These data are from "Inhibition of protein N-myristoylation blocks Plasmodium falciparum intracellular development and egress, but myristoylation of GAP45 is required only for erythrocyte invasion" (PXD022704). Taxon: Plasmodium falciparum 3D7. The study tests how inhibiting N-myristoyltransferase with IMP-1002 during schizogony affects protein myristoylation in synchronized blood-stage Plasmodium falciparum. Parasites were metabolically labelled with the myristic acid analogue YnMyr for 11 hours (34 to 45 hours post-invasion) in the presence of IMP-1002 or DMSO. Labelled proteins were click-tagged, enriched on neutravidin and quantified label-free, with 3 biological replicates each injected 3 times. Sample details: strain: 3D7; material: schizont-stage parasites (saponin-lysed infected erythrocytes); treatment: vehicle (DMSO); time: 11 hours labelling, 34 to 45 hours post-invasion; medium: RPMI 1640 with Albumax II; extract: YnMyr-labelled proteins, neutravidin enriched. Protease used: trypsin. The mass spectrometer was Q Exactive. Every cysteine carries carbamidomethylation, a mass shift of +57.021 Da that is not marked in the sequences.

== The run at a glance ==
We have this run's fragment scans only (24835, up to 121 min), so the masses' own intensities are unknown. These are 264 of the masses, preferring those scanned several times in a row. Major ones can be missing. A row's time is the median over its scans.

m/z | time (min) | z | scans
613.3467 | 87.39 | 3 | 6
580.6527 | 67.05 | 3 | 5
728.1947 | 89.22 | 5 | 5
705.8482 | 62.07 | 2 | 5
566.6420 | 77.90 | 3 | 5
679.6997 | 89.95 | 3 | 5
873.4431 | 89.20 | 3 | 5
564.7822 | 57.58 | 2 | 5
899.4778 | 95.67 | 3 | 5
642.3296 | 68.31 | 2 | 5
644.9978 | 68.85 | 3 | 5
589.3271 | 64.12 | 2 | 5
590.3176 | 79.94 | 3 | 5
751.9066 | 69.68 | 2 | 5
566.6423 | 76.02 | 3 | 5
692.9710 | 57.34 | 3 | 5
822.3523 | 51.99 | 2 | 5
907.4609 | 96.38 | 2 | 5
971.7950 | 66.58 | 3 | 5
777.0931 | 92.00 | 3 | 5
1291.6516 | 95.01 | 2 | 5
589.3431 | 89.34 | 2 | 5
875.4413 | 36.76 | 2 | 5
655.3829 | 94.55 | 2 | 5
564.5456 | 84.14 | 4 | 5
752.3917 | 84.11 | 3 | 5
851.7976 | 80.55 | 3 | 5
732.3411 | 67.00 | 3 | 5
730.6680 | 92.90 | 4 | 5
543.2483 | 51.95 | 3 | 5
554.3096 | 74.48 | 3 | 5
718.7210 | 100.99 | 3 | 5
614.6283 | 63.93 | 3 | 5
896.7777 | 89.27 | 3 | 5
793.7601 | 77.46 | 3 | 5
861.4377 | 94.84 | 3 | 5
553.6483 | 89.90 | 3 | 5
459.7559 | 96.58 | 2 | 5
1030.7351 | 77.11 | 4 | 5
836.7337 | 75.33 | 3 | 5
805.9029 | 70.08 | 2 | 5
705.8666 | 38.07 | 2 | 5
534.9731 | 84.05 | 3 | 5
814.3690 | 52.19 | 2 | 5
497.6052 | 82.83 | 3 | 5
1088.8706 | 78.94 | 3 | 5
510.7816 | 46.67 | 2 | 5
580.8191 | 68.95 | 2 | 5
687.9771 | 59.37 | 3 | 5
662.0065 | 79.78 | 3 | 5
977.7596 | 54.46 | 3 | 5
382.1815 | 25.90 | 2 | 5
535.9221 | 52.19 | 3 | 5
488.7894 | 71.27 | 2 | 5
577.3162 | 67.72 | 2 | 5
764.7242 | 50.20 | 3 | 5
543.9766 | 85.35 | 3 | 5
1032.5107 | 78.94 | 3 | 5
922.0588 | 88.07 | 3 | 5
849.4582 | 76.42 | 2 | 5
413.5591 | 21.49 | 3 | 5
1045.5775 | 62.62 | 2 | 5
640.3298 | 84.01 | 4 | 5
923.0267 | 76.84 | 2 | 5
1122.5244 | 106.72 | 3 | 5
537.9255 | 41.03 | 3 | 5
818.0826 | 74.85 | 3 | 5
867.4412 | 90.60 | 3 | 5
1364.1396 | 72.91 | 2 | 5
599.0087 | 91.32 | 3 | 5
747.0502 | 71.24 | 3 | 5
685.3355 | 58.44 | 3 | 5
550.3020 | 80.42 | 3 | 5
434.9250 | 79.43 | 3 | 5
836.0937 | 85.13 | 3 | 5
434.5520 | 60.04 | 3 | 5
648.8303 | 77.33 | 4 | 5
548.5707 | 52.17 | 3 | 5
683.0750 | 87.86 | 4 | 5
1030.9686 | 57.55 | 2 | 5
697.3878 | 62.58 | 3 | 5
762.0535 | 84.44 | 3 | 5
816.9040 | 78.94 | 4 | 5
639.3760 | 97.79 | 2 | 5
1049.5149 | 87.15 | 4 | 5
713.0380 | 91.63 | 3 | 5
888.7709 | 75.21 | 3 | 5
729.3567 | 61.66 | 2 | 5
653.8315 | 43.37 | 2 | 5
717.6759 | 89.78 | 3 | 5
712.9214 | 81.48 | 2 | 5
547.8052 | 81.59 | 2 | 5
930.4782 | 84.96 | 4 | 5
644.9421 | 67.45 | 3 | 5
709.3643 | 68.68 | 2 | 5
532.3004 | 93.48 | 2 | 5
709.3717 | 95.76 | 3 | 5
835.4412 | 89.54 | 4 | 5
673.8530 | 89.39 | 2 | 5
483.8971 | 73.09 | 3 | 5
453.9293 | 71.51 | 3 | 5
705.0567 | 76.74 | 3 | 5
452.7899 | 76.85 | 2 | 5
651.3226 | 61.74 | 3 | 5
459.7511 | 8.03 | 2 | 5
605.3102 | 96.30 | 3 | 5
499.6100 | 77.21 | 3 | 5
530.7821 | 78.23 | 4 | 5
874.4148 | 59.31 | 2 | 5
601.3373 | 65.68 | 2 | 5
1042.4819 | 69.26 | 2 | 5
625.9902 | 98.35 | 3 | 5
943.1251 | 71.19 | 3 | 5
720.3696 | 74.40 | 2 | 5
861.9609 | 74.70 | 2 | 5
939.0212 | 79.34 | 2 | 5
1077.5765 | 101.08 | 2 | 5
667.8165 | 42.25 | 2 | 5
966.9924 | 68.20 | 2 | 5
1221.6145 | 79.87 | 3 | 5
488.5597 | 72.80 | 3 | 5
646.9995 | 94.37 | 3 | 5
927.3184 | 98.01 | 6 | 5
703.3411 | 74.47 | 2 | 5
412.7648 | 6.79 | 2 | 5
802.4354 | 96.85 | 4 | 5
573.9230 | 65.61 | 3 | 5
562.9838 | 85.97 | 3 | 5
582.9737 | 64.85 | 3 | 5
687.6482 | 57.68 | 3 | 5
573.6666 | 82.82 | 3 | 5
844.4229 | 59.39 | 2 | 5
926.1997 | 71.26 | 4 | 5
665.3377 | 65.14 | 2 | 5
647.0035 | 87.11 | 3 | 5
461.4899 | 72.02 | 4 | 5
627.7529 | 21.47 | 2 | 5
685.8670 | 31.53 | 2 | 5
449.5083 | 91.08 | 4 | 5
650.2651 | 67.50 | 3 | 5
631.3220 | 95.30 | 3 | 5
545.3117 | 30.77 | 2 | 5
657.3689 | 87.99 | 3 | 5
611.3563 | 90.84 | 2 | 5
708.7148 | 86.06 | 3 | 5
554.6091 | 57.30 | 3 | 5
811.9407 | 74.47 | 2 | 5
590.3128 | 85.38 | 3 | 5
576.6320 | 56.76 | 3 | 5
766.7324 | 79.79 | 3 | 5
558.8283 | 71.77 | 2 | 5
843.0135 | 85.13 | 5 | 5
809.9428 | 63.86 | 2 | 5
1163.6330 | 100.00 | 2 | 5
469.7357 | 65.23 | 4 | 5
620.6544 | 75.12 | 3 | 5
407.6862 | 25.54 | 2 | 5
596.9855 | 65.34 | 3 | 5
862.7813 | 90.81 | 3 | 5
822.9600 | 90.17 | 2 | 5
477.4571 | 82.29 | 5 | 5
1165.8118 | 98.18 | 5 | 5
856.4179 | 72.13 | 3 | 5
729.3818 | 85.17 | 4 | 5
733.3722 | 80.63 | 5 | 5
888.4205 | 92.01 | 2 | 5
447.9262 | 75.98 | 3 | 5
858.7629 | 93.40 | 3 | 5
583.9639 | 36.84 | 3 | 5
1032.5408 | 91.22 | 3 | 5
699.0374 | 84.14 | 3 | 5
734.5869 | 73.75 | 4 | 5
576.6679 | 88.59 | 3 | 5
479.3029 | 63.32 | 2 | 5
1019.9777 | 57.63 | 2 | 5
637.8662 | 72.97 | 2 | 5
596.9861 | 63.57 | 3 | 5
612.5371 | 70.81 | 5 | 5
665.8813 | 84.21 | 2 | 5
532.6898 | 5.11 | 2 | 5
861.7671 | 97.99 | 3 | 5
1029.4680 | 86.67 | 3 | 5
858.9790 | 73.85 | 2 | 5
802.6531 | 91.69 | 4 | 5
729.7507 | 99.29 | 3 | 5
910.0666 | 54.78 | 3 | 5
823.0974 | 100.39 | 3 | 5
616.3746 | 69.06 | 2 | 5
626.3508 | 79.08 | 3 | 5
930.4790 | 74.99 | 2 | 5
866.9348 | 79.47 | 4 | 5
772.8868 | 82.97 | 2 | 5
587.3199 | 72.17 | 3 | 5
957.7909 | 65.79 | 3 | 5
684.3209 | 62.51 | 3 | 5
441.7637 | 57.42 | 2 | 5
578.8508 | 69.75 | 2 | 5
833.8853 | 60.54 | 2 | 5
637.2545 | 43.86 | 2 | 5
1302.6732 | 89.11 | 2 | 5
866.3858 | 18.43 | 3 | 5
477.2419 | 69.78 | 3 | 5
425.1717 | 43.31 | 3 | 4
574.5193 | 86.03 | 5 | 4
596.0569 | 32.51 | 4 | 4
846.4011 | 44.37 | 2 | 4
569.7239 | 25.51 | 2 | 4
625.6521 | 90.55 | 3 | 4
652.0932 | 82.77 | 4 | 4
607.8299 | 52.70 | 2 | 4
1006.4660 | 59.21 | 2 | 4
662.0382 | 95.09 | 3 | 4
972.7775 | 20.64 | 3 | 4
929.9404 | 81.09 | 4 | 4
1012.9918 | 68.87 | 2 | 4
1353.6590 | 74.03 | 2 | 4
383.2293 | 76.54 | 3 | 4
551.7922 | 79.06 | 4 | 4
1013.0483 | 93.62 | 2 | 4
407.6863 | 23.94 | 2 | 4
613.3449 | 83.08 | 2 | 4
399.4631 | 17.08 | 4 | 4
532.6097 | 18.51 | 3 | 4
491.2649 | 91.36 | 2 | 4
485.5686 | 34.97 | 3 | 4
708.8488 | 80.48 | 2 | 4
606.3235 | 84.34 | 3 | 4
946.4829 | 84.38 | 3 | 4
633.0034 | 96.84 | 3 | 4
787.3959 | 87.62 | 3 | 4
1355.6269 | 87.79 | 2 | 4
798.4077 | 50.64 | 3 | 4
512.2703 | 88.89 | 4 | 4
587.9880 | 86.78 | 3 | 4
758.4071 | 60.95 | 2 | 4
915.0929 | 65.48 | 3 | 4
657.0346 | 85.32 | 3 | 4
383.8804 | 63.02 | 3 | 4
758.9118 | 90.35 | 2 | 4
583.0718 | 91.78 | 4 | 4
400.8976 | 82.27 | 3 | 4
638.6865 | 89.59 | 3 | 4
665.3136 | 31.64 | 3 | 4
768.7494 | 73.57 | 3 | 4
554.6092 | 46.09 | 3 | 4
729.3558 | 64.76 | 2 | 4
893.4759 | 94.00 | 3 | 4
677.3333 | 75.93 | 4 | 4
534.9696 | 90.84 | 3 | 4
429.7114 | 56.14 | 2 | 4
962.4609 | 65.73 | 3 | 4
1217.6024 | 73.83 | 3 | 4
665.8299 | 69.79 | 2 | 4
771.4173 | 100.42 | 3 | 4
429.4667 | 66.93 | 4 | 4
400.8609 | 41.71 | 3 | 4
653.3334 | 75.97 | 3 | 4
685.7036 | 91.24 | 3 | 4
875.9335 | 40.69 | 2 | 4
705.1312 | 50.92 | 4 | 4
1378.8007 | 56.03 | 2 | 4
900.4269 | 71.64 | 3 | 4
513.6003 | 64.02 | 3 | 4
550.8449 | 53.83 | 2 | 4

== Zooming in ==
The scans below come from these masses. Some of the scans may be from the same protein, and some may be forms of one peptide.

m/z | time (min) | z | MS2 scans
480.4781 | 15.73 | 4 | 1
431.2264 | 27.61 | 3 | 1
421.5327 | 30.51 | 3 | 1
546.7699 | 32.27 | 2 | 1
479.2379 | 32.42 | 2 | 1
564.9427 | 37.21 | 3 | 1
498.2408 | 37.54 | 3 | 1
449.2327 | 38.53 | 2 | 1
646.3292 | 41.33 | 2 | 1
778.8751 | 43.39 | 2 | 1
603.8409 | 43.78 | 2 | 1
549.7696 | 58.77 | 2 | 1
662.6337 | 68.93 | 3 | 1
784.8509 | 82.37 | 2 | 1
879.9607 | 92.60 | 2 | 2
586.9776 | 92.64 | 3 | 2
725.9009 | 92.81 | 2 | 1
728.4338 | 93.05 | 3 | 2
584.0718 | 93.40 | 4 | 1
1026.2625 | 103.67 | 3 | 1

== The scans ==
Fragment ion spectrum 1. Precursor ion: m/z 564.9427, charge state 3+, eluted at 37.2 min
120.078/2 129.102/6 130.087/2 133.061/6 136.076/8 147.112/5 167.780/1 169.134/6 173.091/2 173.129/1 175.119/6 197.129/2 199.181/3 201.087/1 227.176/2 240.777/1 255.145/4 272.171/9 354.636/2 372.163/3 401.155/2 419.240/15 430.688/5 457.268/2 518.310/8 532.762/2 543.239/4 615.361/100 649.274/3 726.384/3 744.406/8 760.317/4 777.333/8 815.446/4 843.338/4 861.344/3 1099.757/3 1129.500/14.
Call: YAHYNQTAEPVFPR
Est. probability: 0.99
Competing matches: nothing close
What each peak is: 136.076: immonium Y, 169.134: internal PV-28, 173.091: internal TA, 175.119: y1, 197.129: internal PV, 201.087: internal AE, 255.145: y2-17, 272.171: y2, 372.163: b3, 419.240: y3, 430.688: b7-18(2+), 518.310: y4, 615.361: y5, 649.274: b5, 744.406: y6, 777.333: b6, 815.446: y7, 861.344: b7-17

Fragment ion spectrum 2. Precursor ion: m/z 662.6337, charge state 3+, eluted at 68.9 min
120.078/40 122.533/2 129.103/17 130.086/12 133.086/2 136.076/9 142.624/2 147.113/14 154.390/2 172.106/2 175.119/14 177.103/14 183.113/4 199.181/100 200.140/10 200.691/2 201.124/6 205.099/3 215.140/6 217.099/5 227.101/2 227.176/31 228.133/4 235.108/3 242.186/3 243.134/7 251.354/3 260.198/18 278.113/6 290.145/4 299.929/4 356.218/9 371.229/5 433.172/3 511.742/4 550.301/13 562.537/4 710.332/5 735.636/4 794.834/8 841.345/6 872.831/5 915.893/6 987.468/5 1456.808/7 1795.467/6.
Call: unassigned

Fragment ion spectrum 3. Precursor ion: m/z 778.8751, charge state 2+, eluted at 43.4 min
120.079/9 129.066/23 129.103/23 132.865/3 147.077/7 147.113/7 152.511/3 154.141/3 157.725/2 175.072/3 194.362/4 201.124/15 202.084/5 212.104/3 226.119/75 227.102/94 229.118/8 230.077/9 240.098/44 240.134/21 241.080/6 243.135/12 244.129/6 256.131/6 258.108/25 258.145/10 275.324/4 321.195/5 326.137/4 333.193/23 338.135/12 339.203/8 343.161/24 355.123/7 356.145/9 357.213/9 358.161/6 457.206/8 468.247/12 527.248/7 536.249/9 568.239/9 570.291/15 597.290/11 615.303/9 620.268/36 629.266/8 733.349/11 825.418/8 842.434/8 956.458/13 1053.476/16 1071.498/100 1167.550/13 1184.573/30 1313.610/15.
Call: EKVEENLNDIEQP
Est. probability: 0.99
Competing matches: nothing close
What each peak is: 201.124: internal VE-28, 202.084: internal ND-28, 226.119: y2-18, 227.102: y2-17, 229.118: internal VE, 230.077: internal ND, 240.098: internal EQ-18, 240.134: b2-18, 243.135: internal IE, 244.129: y2, 258.108: internal EQ, 258.145: b2, 339.203: b3-18, 343.161: internal LND, 356.145: y3-17, 357.213: b3, 358.161: internal VEE, 457.206: internal NLND, 468.247: b4-18, 527.248: b9-18(2+), 536.249: b9(2+), 597.290: b5-18, 615.303: b5, 842.434: b7, 956.458: b8, 1053.476: b9-18, 1071.498: b9, 1167.550: b10-17, 1184.573: b10, 1313.610: b11

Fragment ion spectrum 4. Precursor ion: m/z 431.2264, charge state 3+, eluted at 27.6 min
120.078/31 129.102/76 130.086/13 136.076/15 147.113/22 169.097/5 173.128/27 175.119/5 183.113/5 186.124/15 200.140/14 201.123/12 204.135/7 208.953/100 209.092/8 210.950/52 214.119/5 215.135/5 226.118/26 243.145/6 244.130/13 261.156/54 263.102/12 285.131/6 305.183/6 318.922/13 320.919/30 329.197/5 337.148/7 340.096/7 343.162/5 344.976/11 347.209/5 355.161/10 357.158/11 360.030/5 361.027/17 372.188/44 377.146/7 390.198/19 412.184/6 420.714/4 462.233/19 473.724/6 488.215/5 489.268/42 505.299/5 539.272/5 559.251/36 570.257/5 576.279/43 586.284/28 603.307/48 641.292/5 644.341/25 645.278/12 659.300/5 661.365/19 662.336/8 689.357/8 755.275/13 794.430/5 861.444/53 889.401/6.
Call: AKFDNLNVENK
Est. probability: 0.99
Competing matches: nothing close
What each peak is: 129.102: y1-18, 130.086: y1-17, 147.113: y1, 183.113: b2-17, 200.140: b2, 243.145: y2-18, 244.130: y2-17, 261.156: y2, 329.197: b3-18, 343.162: internal DNL, 347.209: b3, 372.188: y3-18, 377.146: internal FDN, 390.198: y3, 462.233: b4, 489.268: y4, 559.251: b5-17, 576.279: b5, 586.284: y5-17, 603.307: y5, 661.365: a6, 689.357: b6

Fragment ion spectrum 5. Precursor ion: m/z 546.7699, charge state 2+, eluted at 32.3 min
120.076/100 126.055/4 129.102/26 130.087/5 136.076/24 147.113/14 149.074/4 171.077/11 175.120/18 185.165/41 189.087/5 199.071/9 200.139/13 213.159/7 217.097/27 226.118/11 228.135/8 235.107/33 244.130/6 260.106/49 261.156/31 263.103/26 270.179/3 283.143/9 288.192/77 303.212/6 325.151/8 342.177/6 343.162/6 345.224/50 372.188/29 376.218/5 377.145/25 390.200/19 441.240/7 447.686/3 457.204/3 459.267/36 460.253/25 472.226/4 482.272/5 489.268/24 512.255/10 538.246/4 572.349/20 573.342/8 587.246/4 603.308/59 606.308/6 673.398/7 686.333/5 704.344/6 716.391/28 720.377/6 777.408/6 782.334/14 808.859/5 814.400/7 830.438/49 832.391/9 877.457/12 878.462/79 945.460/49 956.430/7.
Relative to scan 4, this peptide measures about 199.13 Da lighter. Recurring here: scan 4's y1, y2, y3, y4 and y5. Moved by the same mass: that scan's b4 to 263.103 (b2 here), b5 to 377.145 (b3 here).
Call: FDNLNVENK
Est. probability: 0.99
Competing matches: nothing close
What each peak is: 129.102: y1-18, 130.087: y1-17, 147.113: y1, 235.107: a2, 244.130: y2-17, 261.156: y2, 263.103: b2, 342.177: internal NLN, 343.162: internal DNL, 372.188: y3-18, 377.145: b3, 390.200: y3, 457.204: internal DNLN, 472.226: b4-18, 489.268: y4, 538.246: parent-17(2+), 587.246: b5-17, 603.308: y5, 716.391: y6, 830.438: y7, 832.391: b7, 945.460: y8

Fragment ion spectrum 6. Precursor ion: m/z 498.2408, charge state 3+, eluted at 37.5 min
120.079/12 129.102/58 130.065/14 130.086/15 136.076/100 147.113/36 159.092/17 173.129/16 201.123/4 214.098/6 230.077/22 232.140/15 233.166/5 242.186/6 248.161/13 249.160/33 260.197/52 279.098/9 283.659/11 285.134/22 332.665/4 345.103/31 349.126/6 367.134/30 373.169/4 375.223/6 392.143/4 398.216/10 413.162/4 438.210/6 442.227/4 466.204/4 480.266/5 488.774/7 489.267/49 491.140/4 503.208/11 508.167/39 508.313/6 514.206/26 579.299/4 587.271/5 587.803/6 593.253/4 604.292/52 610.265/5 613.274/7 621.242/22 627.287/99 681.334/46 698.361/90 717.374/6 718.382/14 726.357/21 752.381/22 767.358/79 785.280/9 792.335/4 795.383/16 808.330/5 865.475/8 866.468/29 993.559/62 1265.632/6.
Call: LFHNDVYDNDIK
Est. probability: 0.99
Competing matches: nothing close
What each peak is: 120.079: immonium F, 129.102: y1-18, 130.086: y1-17, 136.076: immonium Y, 147.113: y1, 230.077: internal ND, 233.166: a2, 242.186: y2-18, 260.197: y2, 279.098: internal YD, 285.134: internal FH, 345.103: internal DND, 367.134: internal HND, 375.223: y3, 398.216: b3, 466.204: internal HNDV, 489.267: y4, 508.167: internal YDND, 514.206: internal FHND, 587.271: y5-17, 604.292: y5, 610.265: b5-17, 627.287: b5, 698.361: a6, 726.357: b6, 767.358: y6

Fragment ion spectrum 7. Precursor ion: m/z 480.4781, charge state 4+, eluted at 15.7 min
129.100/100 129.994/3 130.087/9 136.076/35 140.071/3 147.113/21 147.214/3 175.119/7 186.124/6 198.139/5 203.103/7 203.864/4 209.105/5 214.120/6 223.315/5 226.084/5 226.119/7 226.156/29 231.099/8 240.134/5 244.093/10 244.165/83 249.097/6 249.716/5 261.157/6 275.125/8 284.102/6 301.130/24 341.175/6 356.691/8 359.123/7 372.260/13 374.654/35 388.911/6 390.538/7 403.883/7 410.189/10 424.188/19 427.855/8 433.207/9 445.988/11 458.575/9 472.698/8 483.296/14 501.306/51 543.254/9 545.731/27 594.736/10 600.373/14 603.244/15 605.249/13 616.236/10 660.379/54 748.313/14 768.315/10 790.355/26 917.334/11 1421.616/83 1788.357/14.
Call: TEHHENVNEDNVEKPK
Est. probability: 0.99
Competing matches: nothing close
What each peak is: 130.087: y1-17, 147.113: y1, 203.103: a2, 226.156: y2-18, 231.099: b2, 244.165: y2, 359.123: internal NED, 372.260: y3, 374.654: b6(2+), 424.188: b7(2+), 472.698: b8-17(2+), 483.296: y4-18, 501.306: y4, 545.731: b9(2+), 594.736: b10-17(2+), 600.373: y5, 603.244: b10(2+)

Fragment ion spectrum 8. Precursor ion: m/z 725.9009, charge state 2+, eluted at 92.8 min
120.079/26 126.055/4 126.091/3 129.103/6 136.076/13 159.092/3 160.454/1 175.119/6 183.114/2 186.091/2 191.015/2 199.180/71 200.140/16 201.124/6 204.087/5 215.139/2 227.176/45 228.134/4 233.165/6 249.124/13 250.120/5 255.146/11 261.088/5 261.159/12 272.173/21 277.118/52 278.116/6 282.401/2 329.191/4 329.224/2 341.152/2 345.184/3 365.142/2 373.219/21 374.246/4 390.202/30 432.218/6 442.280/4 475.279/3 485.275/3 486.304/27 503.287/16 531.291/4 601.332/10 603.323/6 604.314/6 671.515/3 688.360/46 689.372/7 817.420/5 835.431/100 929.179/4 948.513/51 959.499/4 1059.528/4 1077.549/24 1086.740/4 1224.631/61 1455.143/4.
Call: IIFELFSDITPR
Est. probability: 0.99
Competing matches: nothing close
What each peak is: 120.079: immonium F, 175.119: y1, 199.180: a2, 215.139: internal IT, 227.176: b2, 233.165: internal IF-28, 249.124: internal FE-28, 255.146: y2-17, 261.159: internal IF, 272.173: y2, 277.118: internal FE, 373.219: y3, 374.246: b3, 390.202: internal IFE, 485.275: b4-18, 486.304: y4, 503.287: b4, 601.332: y5, 688.360: y6, 817.420: y7-18, 835.431: y7, 948.513: y8, 1077.549: y9, 1224.631: y10

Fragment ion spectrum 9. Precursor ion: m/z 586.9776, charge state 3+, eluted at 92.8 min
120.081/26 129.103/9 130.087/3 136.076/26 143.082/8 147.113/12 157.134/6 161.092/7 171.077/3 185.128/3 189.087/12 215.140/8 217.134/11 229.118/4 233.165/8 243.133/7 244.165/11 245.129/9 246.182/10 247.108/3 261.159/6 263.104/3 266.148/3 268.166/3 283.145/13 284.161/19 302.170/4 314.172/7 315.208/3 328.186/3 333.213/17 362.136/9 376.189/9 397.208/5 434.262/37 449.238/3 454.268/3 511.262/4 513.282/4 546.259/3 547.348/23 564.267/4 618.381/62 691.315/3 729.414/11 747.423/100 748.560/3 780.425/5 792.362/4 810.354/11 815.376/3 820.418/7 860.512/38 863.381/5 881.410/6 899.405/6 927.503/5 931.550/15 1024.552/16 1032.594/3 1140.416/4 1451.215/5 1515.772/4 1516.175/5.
Call: STLFDYTAIEALTSVK
Est. probability: 0.99
Competing matches: nothing close
What each peak is: 120.081: immonium F, 129.103: y1-18, 130.087: y1-17, 136.076: immonium Y, 147.113: y1, 157.134: internal AI-28, 161.092: a2, 171.077: b2-18, 185.128: internal AI, 189.087: b2, 215.140: internal TL, 233.165: internal LF-28, 243.133: internal IE, 246.182: y2, 261.159: internal LF, 263.104: internal FD, 284.161: b3-18, 302.170: b3, 314.172: internal AIE, 315.208: y3-18, 333.213: y3, 376.189: internal LFD, 434.262: y4, 449.238: b4, 546.259: b5-18, 547.348: y5, 564.267: b5, 618.381: y6, 729.414: y7-18, 747.423: y7, 810.354: b7-18, 860.512: y8, 881.410: b8-18, 899.405: b8, 931.550: y9, 1032.594: y10

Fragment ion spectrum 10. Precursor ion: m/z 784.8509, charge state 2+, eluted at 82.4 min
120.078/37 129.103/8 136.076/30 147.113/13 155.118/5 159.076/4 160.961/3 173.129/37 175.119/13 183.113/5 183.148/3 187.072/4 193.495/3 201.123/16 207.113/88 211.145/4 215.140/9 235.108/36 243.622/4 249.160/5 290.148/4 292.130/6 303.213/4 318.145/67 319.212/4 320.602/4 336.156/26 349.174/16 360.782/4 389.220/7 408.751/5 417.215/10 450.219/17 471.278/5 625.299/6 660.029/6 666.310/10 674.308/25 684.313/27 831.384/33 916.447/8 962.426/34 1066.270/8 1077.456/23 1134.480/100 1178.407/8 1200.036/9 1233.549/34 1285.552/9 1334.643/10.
Call: SFTVGDMFSFTSDK
Est. probability: 0.99
Competing matches: nothing close
What each peak is: 120.078: immonium F, 129.103: y1-18, 147.113: y1, 173.129: internal TV-28, 183.113: internal TV-18, 201.123: internal TV, 207.113: a2, 235.108: b2, 318.145: b3-18, 336.156: b3, 349.174: y3, 417.215: b4-18, 450.219: y4, 666.310: y6-18, 684.313: y6, 831.384: y7, 962.426: y8, 1077.456: y9, 1134.480: y10, 1233.549: y11

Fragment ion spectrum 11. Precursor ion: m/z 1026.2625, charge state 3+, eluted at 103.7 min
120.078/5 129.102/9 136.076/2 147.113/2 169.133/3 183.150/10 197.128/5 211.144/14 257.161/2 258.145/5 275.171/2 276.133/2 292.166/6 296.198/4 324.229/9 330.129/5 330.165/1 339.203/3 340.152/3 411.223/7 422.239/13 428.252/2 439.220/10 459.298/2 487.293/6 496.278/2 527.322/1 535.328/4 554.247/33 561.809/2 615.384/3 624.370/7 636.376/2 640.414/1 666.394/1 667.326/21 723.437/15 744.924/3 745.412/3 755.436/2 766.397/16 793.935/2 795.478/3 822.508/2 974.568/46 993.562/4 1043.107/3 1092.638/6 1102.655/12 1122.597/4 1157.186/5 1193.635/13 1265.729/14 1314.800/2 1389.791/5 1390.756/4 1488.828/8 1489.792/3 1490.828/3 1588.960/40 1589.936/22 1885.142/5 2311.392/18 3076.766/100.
Call: [-17.0265]-QIDVDLVKVEAPVVPLLYKPLQTIFQK
Est. probability: 0.99
Competing matches: nothing close
What each peak is: 120.078: immonium F, 129.102: y1-18, 136.076: immonium Y, 147.113: y1, 183.150: internal PL-28, 197.128: a2, 211.144: internal PL, 257.161: y2-18, 258.145: y2-17, 275.171: y2, 276.133: internal FQ, 292.166: internal YK, 296.198: internal PVV, 324.229: internal PLL, 330.129: internal DVD, 339.203: internal PLQ, 340.152: b3, 411.223: a4, 422.239: y3, 428.252: internal KVEA, 439.220: b4, 487.293: internal PLLY, 535.328: y4, 554.247: b5, 561.809: b10(2+), 615.384: internal PLLYK, 624.370: y10-18(2+), 636.376: y5, 667.326: b6, 744.924: b14(2+), 766.397: b7, 974.568: y8, 993.562: b9, 1043.107: b19-18(2+), 1102.655: y9, 1122.597: b10, 1157.186: b21(2+), 1193.635: b11, 1265.729: y10, 1488.828: b14, 1588.960: y13, 2311.392: y20, 3076.766: parent

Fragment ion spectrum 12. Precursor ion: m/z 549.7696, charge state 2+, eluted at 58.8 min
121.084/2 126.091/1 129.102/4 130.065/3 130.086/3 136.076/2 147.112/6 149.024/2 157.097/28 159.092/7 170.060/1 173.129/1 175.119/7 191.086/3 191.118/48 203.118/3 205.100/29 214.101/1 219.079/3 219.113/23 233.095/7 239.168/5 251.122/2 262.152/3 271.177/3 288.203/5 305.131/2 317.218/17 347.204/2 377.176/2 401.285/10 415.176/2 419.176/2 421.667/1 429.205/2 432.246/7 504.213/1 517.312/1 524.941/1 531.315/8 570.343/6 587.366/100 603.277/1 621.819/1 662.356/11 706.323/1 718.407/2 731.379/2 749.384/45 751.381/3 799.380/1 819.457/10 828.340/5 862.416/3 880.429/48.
Call: AFMSMVDGIK
Est. probability: 0.99
Competing matches: nothing close
What each peak is: 129.102: y1-18, 130.086: y1-17, 147.112: y1, 191.086: internal MS-28, 191.118: a2, 219.079: internal MS, 219.113: b2, 317.218: y3, 419.176: b4-18, 432.246: y4, 531.315: y5, 662.356: y6, 731.379: y7-18, 749.384: y7, 862.416: y8-18, 880.429: y8

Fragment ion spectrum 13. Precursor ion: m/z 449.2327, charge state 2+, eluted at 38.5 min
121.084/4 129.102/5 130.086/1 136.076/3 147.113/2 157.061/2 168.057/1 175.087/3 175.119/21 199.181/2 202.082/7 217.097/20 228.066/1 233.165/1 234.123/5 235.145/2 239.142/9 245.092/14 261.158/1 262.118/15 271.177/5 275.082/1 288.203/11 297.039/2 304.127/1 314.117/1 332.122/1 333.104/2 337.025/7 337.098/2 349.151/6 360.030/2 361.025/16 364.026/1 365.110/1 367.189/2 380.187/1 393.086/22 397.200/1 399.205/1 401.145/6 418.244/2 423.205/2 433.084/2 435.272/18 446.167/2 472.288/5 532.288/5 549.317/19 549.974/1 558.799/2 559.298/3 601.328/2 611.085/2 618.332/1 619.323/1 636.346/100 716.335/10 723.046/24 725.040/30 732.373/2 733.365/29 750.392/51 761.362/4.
Call: FNSNFIR
Est. probability: 0.99
Competing matches: nothing close
What each peak is: 175.119: y1, 202.082: internal NS, 233.165: internal FI-28, 234.123: a2, 245.092: b2-17, 261.158: internal FI, 262.118: b2, 271.177: y2-17, 288.203: y2, 332.122: b3-17, 349.151: b3, 367.189: y6-17(2+), 418.244: y3-17, 435.272: y3, 446.167: b4-17, 532.288: y4-17, 549.317: y4, 618.332: y5-18, 619.323: y5-17, 636.346: y5, 732.373: y6-18, 733.365: y6-17, 750.392: y6

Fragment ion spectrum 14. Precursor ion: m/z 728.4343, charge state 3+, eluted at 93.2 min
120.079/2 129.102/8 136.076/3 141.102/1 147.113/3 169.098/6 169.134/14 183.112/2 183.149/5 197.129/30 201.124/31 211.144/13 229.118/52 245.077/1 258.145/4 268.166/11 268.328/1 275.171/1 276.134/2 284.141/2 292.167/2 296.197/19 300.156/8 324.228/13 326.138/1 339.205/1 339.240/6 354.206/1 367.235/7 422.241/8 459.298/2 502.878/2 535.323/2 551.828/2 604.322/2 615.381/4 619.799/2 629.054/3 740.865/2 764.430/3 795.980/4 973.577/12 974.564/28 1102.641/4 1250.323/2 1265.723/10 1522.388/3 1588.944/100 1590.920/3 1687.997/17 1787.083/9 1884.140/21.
Against scan 11, this peptide measures about 893.48 Da lighter. Recurring here: that scan's y1, y2, y3, y4, y8, y10 and y13. Shifted by that mass: scan 11's b10 to 229.118 (b2 here), b11 to 300.156 (b3 here).
Call: VEAPVVPLLYKPLQTIFQK
Est. probability: 0.99
Competing matches: nothing close
What each peak is: 120.079: immonium F, 129.102: y1-18, 136.076: immonium Y, 141.102: internal AP-28, 147.113: y1, 169.098: internal AP, 169.134: internal PV-28, 183.149: internal PL-28, 197.129: internal PV, 201.124: a2, 211.144: internal PL, 229.118: b2, 258.145: y2-17, 268.166: y4(2+), 275.171: y2, 276.134: internal FQ, 292.167: internal YK, 296.197: internal PVV, 300.156: b3, 324.228: internal PLL, 339.205: internal PLQ, 339.240: internal KPL, 367.235: internal APVV, 422.241: y3, 535.323: y4, 551.828: y9(2+), 615.381: internal PLLYK, 764.430: y6, 974.564: y8, 1265.723: y10, 1588.944: y13, 1687.997: y14, 1787.083: y15, 1884.140: y16

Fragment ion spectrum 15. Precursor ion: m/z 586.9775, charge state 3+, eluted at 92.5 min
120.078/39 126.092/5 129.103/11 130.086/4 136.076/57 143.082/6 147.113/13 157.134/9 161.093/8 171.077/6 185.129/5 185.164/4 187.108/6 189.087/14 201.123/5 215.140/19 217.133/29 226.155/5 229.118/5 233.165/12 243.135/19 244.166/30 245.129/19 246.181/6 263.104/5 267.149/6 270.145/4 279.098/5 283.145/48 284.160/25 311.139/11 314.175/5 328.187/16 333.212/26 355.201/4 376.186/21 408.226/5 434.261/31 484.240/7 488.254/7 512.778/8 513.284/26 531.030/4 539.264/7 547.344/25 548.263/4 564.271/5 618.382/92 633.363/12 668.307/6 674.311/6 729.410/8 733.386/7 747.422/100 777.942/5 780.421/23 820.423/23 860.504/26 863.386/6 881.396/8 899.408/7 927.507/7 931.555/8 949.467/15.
Same precursor as scan 9 and at about the same time. Shared peaks include that scan's y2, y3, y4, y5, y6, y7, y8 and y9.
Call: STLFDYTAIEALTSVK
Est. probability: 0.99
Competing matches: nothing close
What each peak is: 120.078: immonium F, 129.103: y1-18, 130.086: y1-17, 136.076: immonium Y, 147.113: y1, 157.134: internal AI-28, 161.093: a2, 171.077: b2-18, 185.129: internal AI, 187.108: internal SV, 189.087: b2, 215.140: internal TL, 243.135: internal IE, 246.181: y2, 263.104: internal FD, 279.098: internal DY, 284.160: b3-18, 333.212: y3, 376.186: internal LFD, 434.261: y4, 547.344: y5, 564.271: b5, 618.382: y6, 729.410: y7-18, 747.422: y7, 860.504: y8, 881.396: b8-18, 899.408: b8, 931.555: y9

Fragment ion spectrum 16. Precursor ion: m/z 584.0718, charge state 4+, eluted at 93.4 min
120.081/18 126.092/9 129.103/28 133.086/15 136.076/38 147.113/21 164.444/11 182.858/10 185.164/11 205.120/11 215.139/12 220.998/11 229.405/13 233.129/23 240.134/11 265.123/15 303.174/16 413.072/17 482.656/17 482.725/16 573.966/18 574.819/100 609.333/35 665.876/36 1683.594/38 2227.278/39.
Call: unknown

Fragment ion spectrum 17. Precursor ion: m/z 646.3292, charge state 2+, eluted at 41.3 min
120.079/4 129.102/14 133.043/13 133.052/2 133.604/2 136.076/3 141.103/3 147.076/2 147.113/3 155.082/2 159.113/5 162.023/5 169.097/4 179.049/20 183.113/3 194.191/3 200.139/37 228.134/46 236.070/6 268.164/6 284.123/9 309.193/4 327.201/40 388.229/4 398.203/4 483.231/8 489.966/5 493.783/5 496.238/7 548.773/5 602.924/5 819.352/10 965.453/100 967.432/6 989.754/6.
Call: NLVPGESVYGEK
Est. probability: 0.55
Competing matches: nothing close
What each peak is: 129.102: y1-18, 136.076: immonium Y, 147.113: y1, 155.082: internal PG, 200.139: a2, 228.134: b2, 284.123: internal PGE, 309.193: b3-18, 327.201: b3, 483.231: y9(2+), 496.238: y4, 965.453: y9

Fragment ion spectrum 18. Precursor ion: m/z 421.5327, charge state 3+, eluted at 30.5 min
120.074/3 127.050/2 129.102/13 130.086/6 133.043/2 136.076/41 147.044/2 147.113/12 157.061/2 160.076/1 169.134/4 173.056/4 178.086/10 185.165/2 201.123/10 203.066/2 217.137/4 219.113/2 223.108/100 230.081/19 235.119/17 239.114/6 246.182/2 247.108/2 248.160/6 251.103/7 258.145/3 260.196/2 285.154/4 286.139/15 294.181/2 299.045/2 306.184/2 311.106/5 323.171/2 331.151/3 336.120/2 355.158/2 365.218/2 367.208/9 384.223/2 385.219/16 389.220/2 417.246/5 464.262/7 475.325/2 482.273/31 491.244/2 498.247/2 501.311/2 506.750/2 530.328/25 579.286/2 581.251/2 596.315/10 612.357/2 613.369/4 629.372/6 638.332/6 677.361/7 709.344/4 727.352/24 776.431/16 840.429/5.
Call: unidentified

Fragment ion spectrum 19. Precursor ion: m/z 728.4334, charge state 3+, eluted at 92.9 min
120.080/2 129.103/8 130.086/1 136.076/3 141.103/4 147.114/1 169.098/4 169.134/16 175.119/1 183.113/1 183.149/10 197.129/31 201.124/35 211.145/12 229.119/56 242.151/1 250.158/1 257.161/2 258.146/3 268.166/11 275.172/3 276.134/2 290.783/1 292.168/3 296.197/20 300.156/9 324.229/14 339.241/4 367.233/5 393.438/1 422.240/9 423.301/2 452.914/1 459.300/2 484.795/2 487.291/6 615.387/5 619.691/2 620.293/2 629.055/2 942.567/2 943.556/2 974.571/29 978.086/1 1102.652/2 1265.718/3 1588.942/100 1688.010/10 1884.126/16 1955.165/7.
Same precursor as scan 14 and at about the same time. The peaks in common include that scan's y2, y3, y4(2+), y8, y10, y13, y14 and y16.
Call: VEAPVVPLLYKPLQTIFQK
Est. probability: 0.99
Competing matches: nothing close
What each peak is: 120.080: immonium F, 129.103: y1-18, 130.086: y1-17, 136.076: immonium Y, 141.103: internal AP-28, 147.114: y1, 169.098: internal AP, 169.134: internal PV-28, 183.149: internal PL-28, 197.129: internal PV, 201.124: a2, 211.145: internal PL, 229.119: b2, 242.151: internal LQ, 257.161: y2-18, 258.146: y2-17, 268.166: y4(2+), 275.172: y2, 276.134: internal FQ, 296.197: internal PVV, 300.156: b3, 324.229: internal PLL, 339.241: internal KPL, 367.233: internal APVV, 422.240: y3, 487.291: internal PLLY, 615.387: internal PLLYK, 942.567: y16(2+), 974.571: y8, 978.086: y17(2+), 1102.652: y9, 1265.718: y10, 1588.942: y13, 1688.010: y14, 1884.126: y16, 1955.165: y17

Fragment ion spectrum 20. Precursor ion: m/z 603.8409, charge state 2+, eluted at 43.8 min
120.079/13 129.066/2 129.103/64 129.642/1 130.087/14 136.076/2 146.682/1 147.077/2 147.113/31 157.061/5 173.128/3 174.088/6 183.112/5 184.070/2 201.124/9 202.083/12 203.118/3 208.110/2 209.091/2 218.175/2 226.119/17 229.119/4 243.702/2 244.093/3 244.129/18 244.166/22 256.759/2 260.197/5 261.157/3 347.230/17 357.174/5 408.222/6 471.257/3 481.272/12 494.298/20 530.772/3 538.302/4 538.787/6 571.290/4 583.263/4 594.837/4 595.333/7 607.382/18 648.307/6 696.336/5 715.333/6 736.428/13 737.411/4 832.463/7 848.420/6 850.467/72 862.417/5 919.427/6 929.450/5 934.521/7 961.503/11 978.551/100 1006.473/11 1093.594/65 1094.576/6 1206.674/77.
Call: IDKNEIFSIK
Est. probability: 0.99
Competing matches: nothing close
What each peak is: 120.079: immonium F, 129.103: y1-18, 130.087: y1-17, 147.113: y1, 201.124: a2, 229.119: b2, 244.093: internal NE, 244.129: internal DK, 260.197: y2, 347.230: y3, 471.257: b4, 481.272: y8-17(2+), 494.298: y4, 538.787: y9-17(2+), 594.837: parent-18(2+), 595.333: parent-17(2+), 607.382: y5, 736.428: y6, 832.463: y7-18, 850.467: y7, 1093.594: y9, 1206.674: parent

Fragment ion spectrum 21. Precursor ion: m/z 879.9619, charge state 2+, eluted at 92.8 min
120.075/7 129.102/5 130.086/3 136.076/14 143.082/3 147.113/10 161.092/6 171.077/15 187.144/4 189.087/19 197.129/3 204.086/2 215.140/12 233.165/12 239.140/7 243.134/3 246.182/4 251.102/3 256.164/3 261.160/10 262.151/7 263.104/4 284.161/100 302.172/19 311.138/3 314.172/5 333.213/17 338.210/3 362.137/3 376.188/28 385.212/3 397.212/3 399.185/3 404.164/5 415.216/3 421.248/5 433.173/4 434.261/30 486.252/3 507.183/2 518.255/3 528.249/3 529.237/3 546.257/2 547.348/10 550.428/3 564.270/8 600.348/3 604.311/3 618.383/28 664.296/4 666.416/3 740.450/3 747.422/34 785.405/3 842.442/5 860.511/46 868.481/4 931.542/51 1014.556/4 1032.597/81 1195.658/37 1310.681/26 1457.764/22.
The same neutral mass as scan 15, at another charge and at about the same time. The peaks in common include scan 15's y2, y3, y4, y5, y6, y7, y8 and y9.
Call: STLFDYTAIEALTSVK
Est. probability: 0.99
Competing matches: nothing close
What each peak is: 129.102: y1-18, 130.086: y1-17, 136.076: immonium Y, 147.113: y1, 161.092: a2, 171.077: b2-18, 187.144: internal TL-28, 189.087: b2, 197.129: internal TL-18, 215.140: internal TL, 233.165: internal LF-28, 243.134: internal IE, 246.182: y2, 261.160: internal LF, 263.104: internal FD, 284.161: b3-18, 302.172: b3, 314.172: internal AIE, 333.213: y3, 376.188: internal LFD, 415.216: internal TAIE, 434.261: y4, 546.257: b5-18, 547.348: y5, 564.270: b5, 618.383: y6, 747.422: y7, 860.511: y8, 931.542: y9, 1032.597: y10, 1195.658: y11, 1310.681: y12, 1457.764: y13

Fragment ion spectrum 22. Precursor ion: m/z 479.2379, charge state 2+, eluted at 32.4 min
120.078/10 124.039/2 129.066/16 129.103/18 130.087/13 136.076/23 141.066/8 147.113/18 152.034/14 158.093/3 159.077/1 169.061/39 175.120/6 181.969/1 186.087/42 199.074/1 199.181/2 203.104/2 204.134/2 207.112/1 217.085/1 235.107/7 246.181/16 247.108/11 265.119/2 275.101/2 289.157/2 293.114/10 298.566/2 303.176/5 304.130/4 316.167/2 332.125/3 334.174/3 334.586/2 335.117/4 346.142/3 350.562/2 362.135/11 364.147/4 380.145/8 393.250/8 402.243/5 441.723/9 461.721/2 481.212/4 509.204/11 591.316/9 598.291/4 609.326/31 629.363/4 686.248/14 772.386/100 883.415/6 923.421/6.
Call: GQYESFVK
Est. probability: 0.90
Competing matches: nothing close
What each peak is: 129.103: y1-18, 130.087: y1-17, 136.076: immonium Y, 147.113: y1, 158.093: a2, 169.061: b2-17, 186.087: b2, 207.112: internal SF-28, 235.107: internal SF, 246.181: y2, 265.119: internal YE-28, 275.101: internal YE-18, 293.114: internal YE, 316.167: internal SFV-18, 332.125: b3-17, 334.174: internal SFV, 346.142: internal ESF-18, 362.135: internal YES-18, 364.147: internal ESF, 380.145: internal YES, 393.250: y3, 441.723: y7-18(2+), 591.316: y5-18, 609.326: y5, 772.386: y6, 883.415: y7-17

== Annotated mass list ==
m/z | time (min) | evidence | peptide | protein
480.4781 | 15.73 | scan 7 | TEHHENVNEDNVEKPK | Plasmodium RESA N-terminal domain-containing protein (Q8I2F2)
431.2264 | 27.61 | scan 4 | AKFDNLNVENK | Polyadenylate-binding protein (Q8I5H4)
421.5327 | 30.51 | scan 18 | unknown | -
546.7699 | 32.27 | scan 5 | FDNLNVENK | Polyadenylate-binding protein (Q8I5H4)
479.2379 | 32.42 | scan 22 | GQYESFVK | Uncharacterized protein (Q8I367)
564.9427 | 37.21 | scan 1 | YAHYNQTAEPVFPR | Cytochrome b-c1 complex subunit Rieske, putative (Q8IL75)
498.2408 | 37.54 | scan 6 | LFHNDVYDNDIK | Inorganic anion exchanger, inorganic anion antiporter (Q8IKC7)
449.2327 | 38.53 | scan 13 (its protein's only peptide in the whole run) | FNSNFIR | Pv-fam-h protein (Q8IK17) (rests on one peptide)
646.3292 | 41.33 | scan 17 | NLVPGESVYGEK (uncertain) | rRNA 2'-O-methyltransferase fibrillarin (Q8IM23), if the peptide is right
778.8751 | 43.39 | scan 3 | EKVEENLNDIEQP | Inorganic anion exchanger, inorganic anion antiporter (Q8IKC7)
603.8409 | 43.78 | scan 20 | IDKNEIFSIK | Uncharacterized protein (Q8I367)
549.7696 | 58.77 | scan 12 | AFMSMVDGIK | Inorganic anion exchanger, inorganic anion antiporter (Q8IKC7)
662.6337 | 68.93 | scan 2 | unknown | -
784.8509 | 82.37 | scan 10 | SFTVGDMFSFTSDK | Inorganic anion exchanger, inorganic anion antiporter (Q8IKC7)
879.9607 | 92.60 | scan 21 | STLFDYTAIEALTSVK | Inorganic anion exchanger, inorganic anion antiporter (Q8IKC7)
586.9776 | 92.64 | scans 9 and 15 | STLFDYTAIEALTSVK | Inorganic anion exchanger, inorganic anion antiporter (Q8IKC7)
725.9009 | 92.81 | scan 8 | IIFELFSDITPR | Peptidyl-prolyl cis-trans isomerase (Q76NN7)
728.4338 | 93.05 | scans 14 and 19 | VEAPVVPLLYKPLQTIFQK | Inorganic anion exchanger, inorganic anion antiporter (Q8IKC7)
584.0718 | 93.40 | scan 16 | unknown | -
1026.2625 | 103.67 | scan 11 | [-17.0265]-QIDVDLVKVEAPVVPLLYKPLQTIFQK | Inorganic anion exchanger, inorganic anion antiporter (Q8IKC7)

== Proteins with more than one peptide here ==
- Scans 3, 6, 9, 10, 11, 12, 14, 15, 19 and 21: 7 peptides of Inorganic anion exchanger, inorganic anion antiporter (PF3D7_1471200, Q8IKC7). These scans cover residues 34-45, 57-66, 291-304, 561-576, 608-634 and 652-664 of its 664 residues.
- Scans 4 and 5: 2 peptides of Polyadenylate-binding protein (PF3D7_1224300, Q8I5H4). These scans cover residues 434-444 of its 875 residues.
- Scans 20 and 22: 2 peptides of Uncharacterized protein (PF3D7_0908400, Q8I367). These scans cover residues 32-49 of its 195 residues.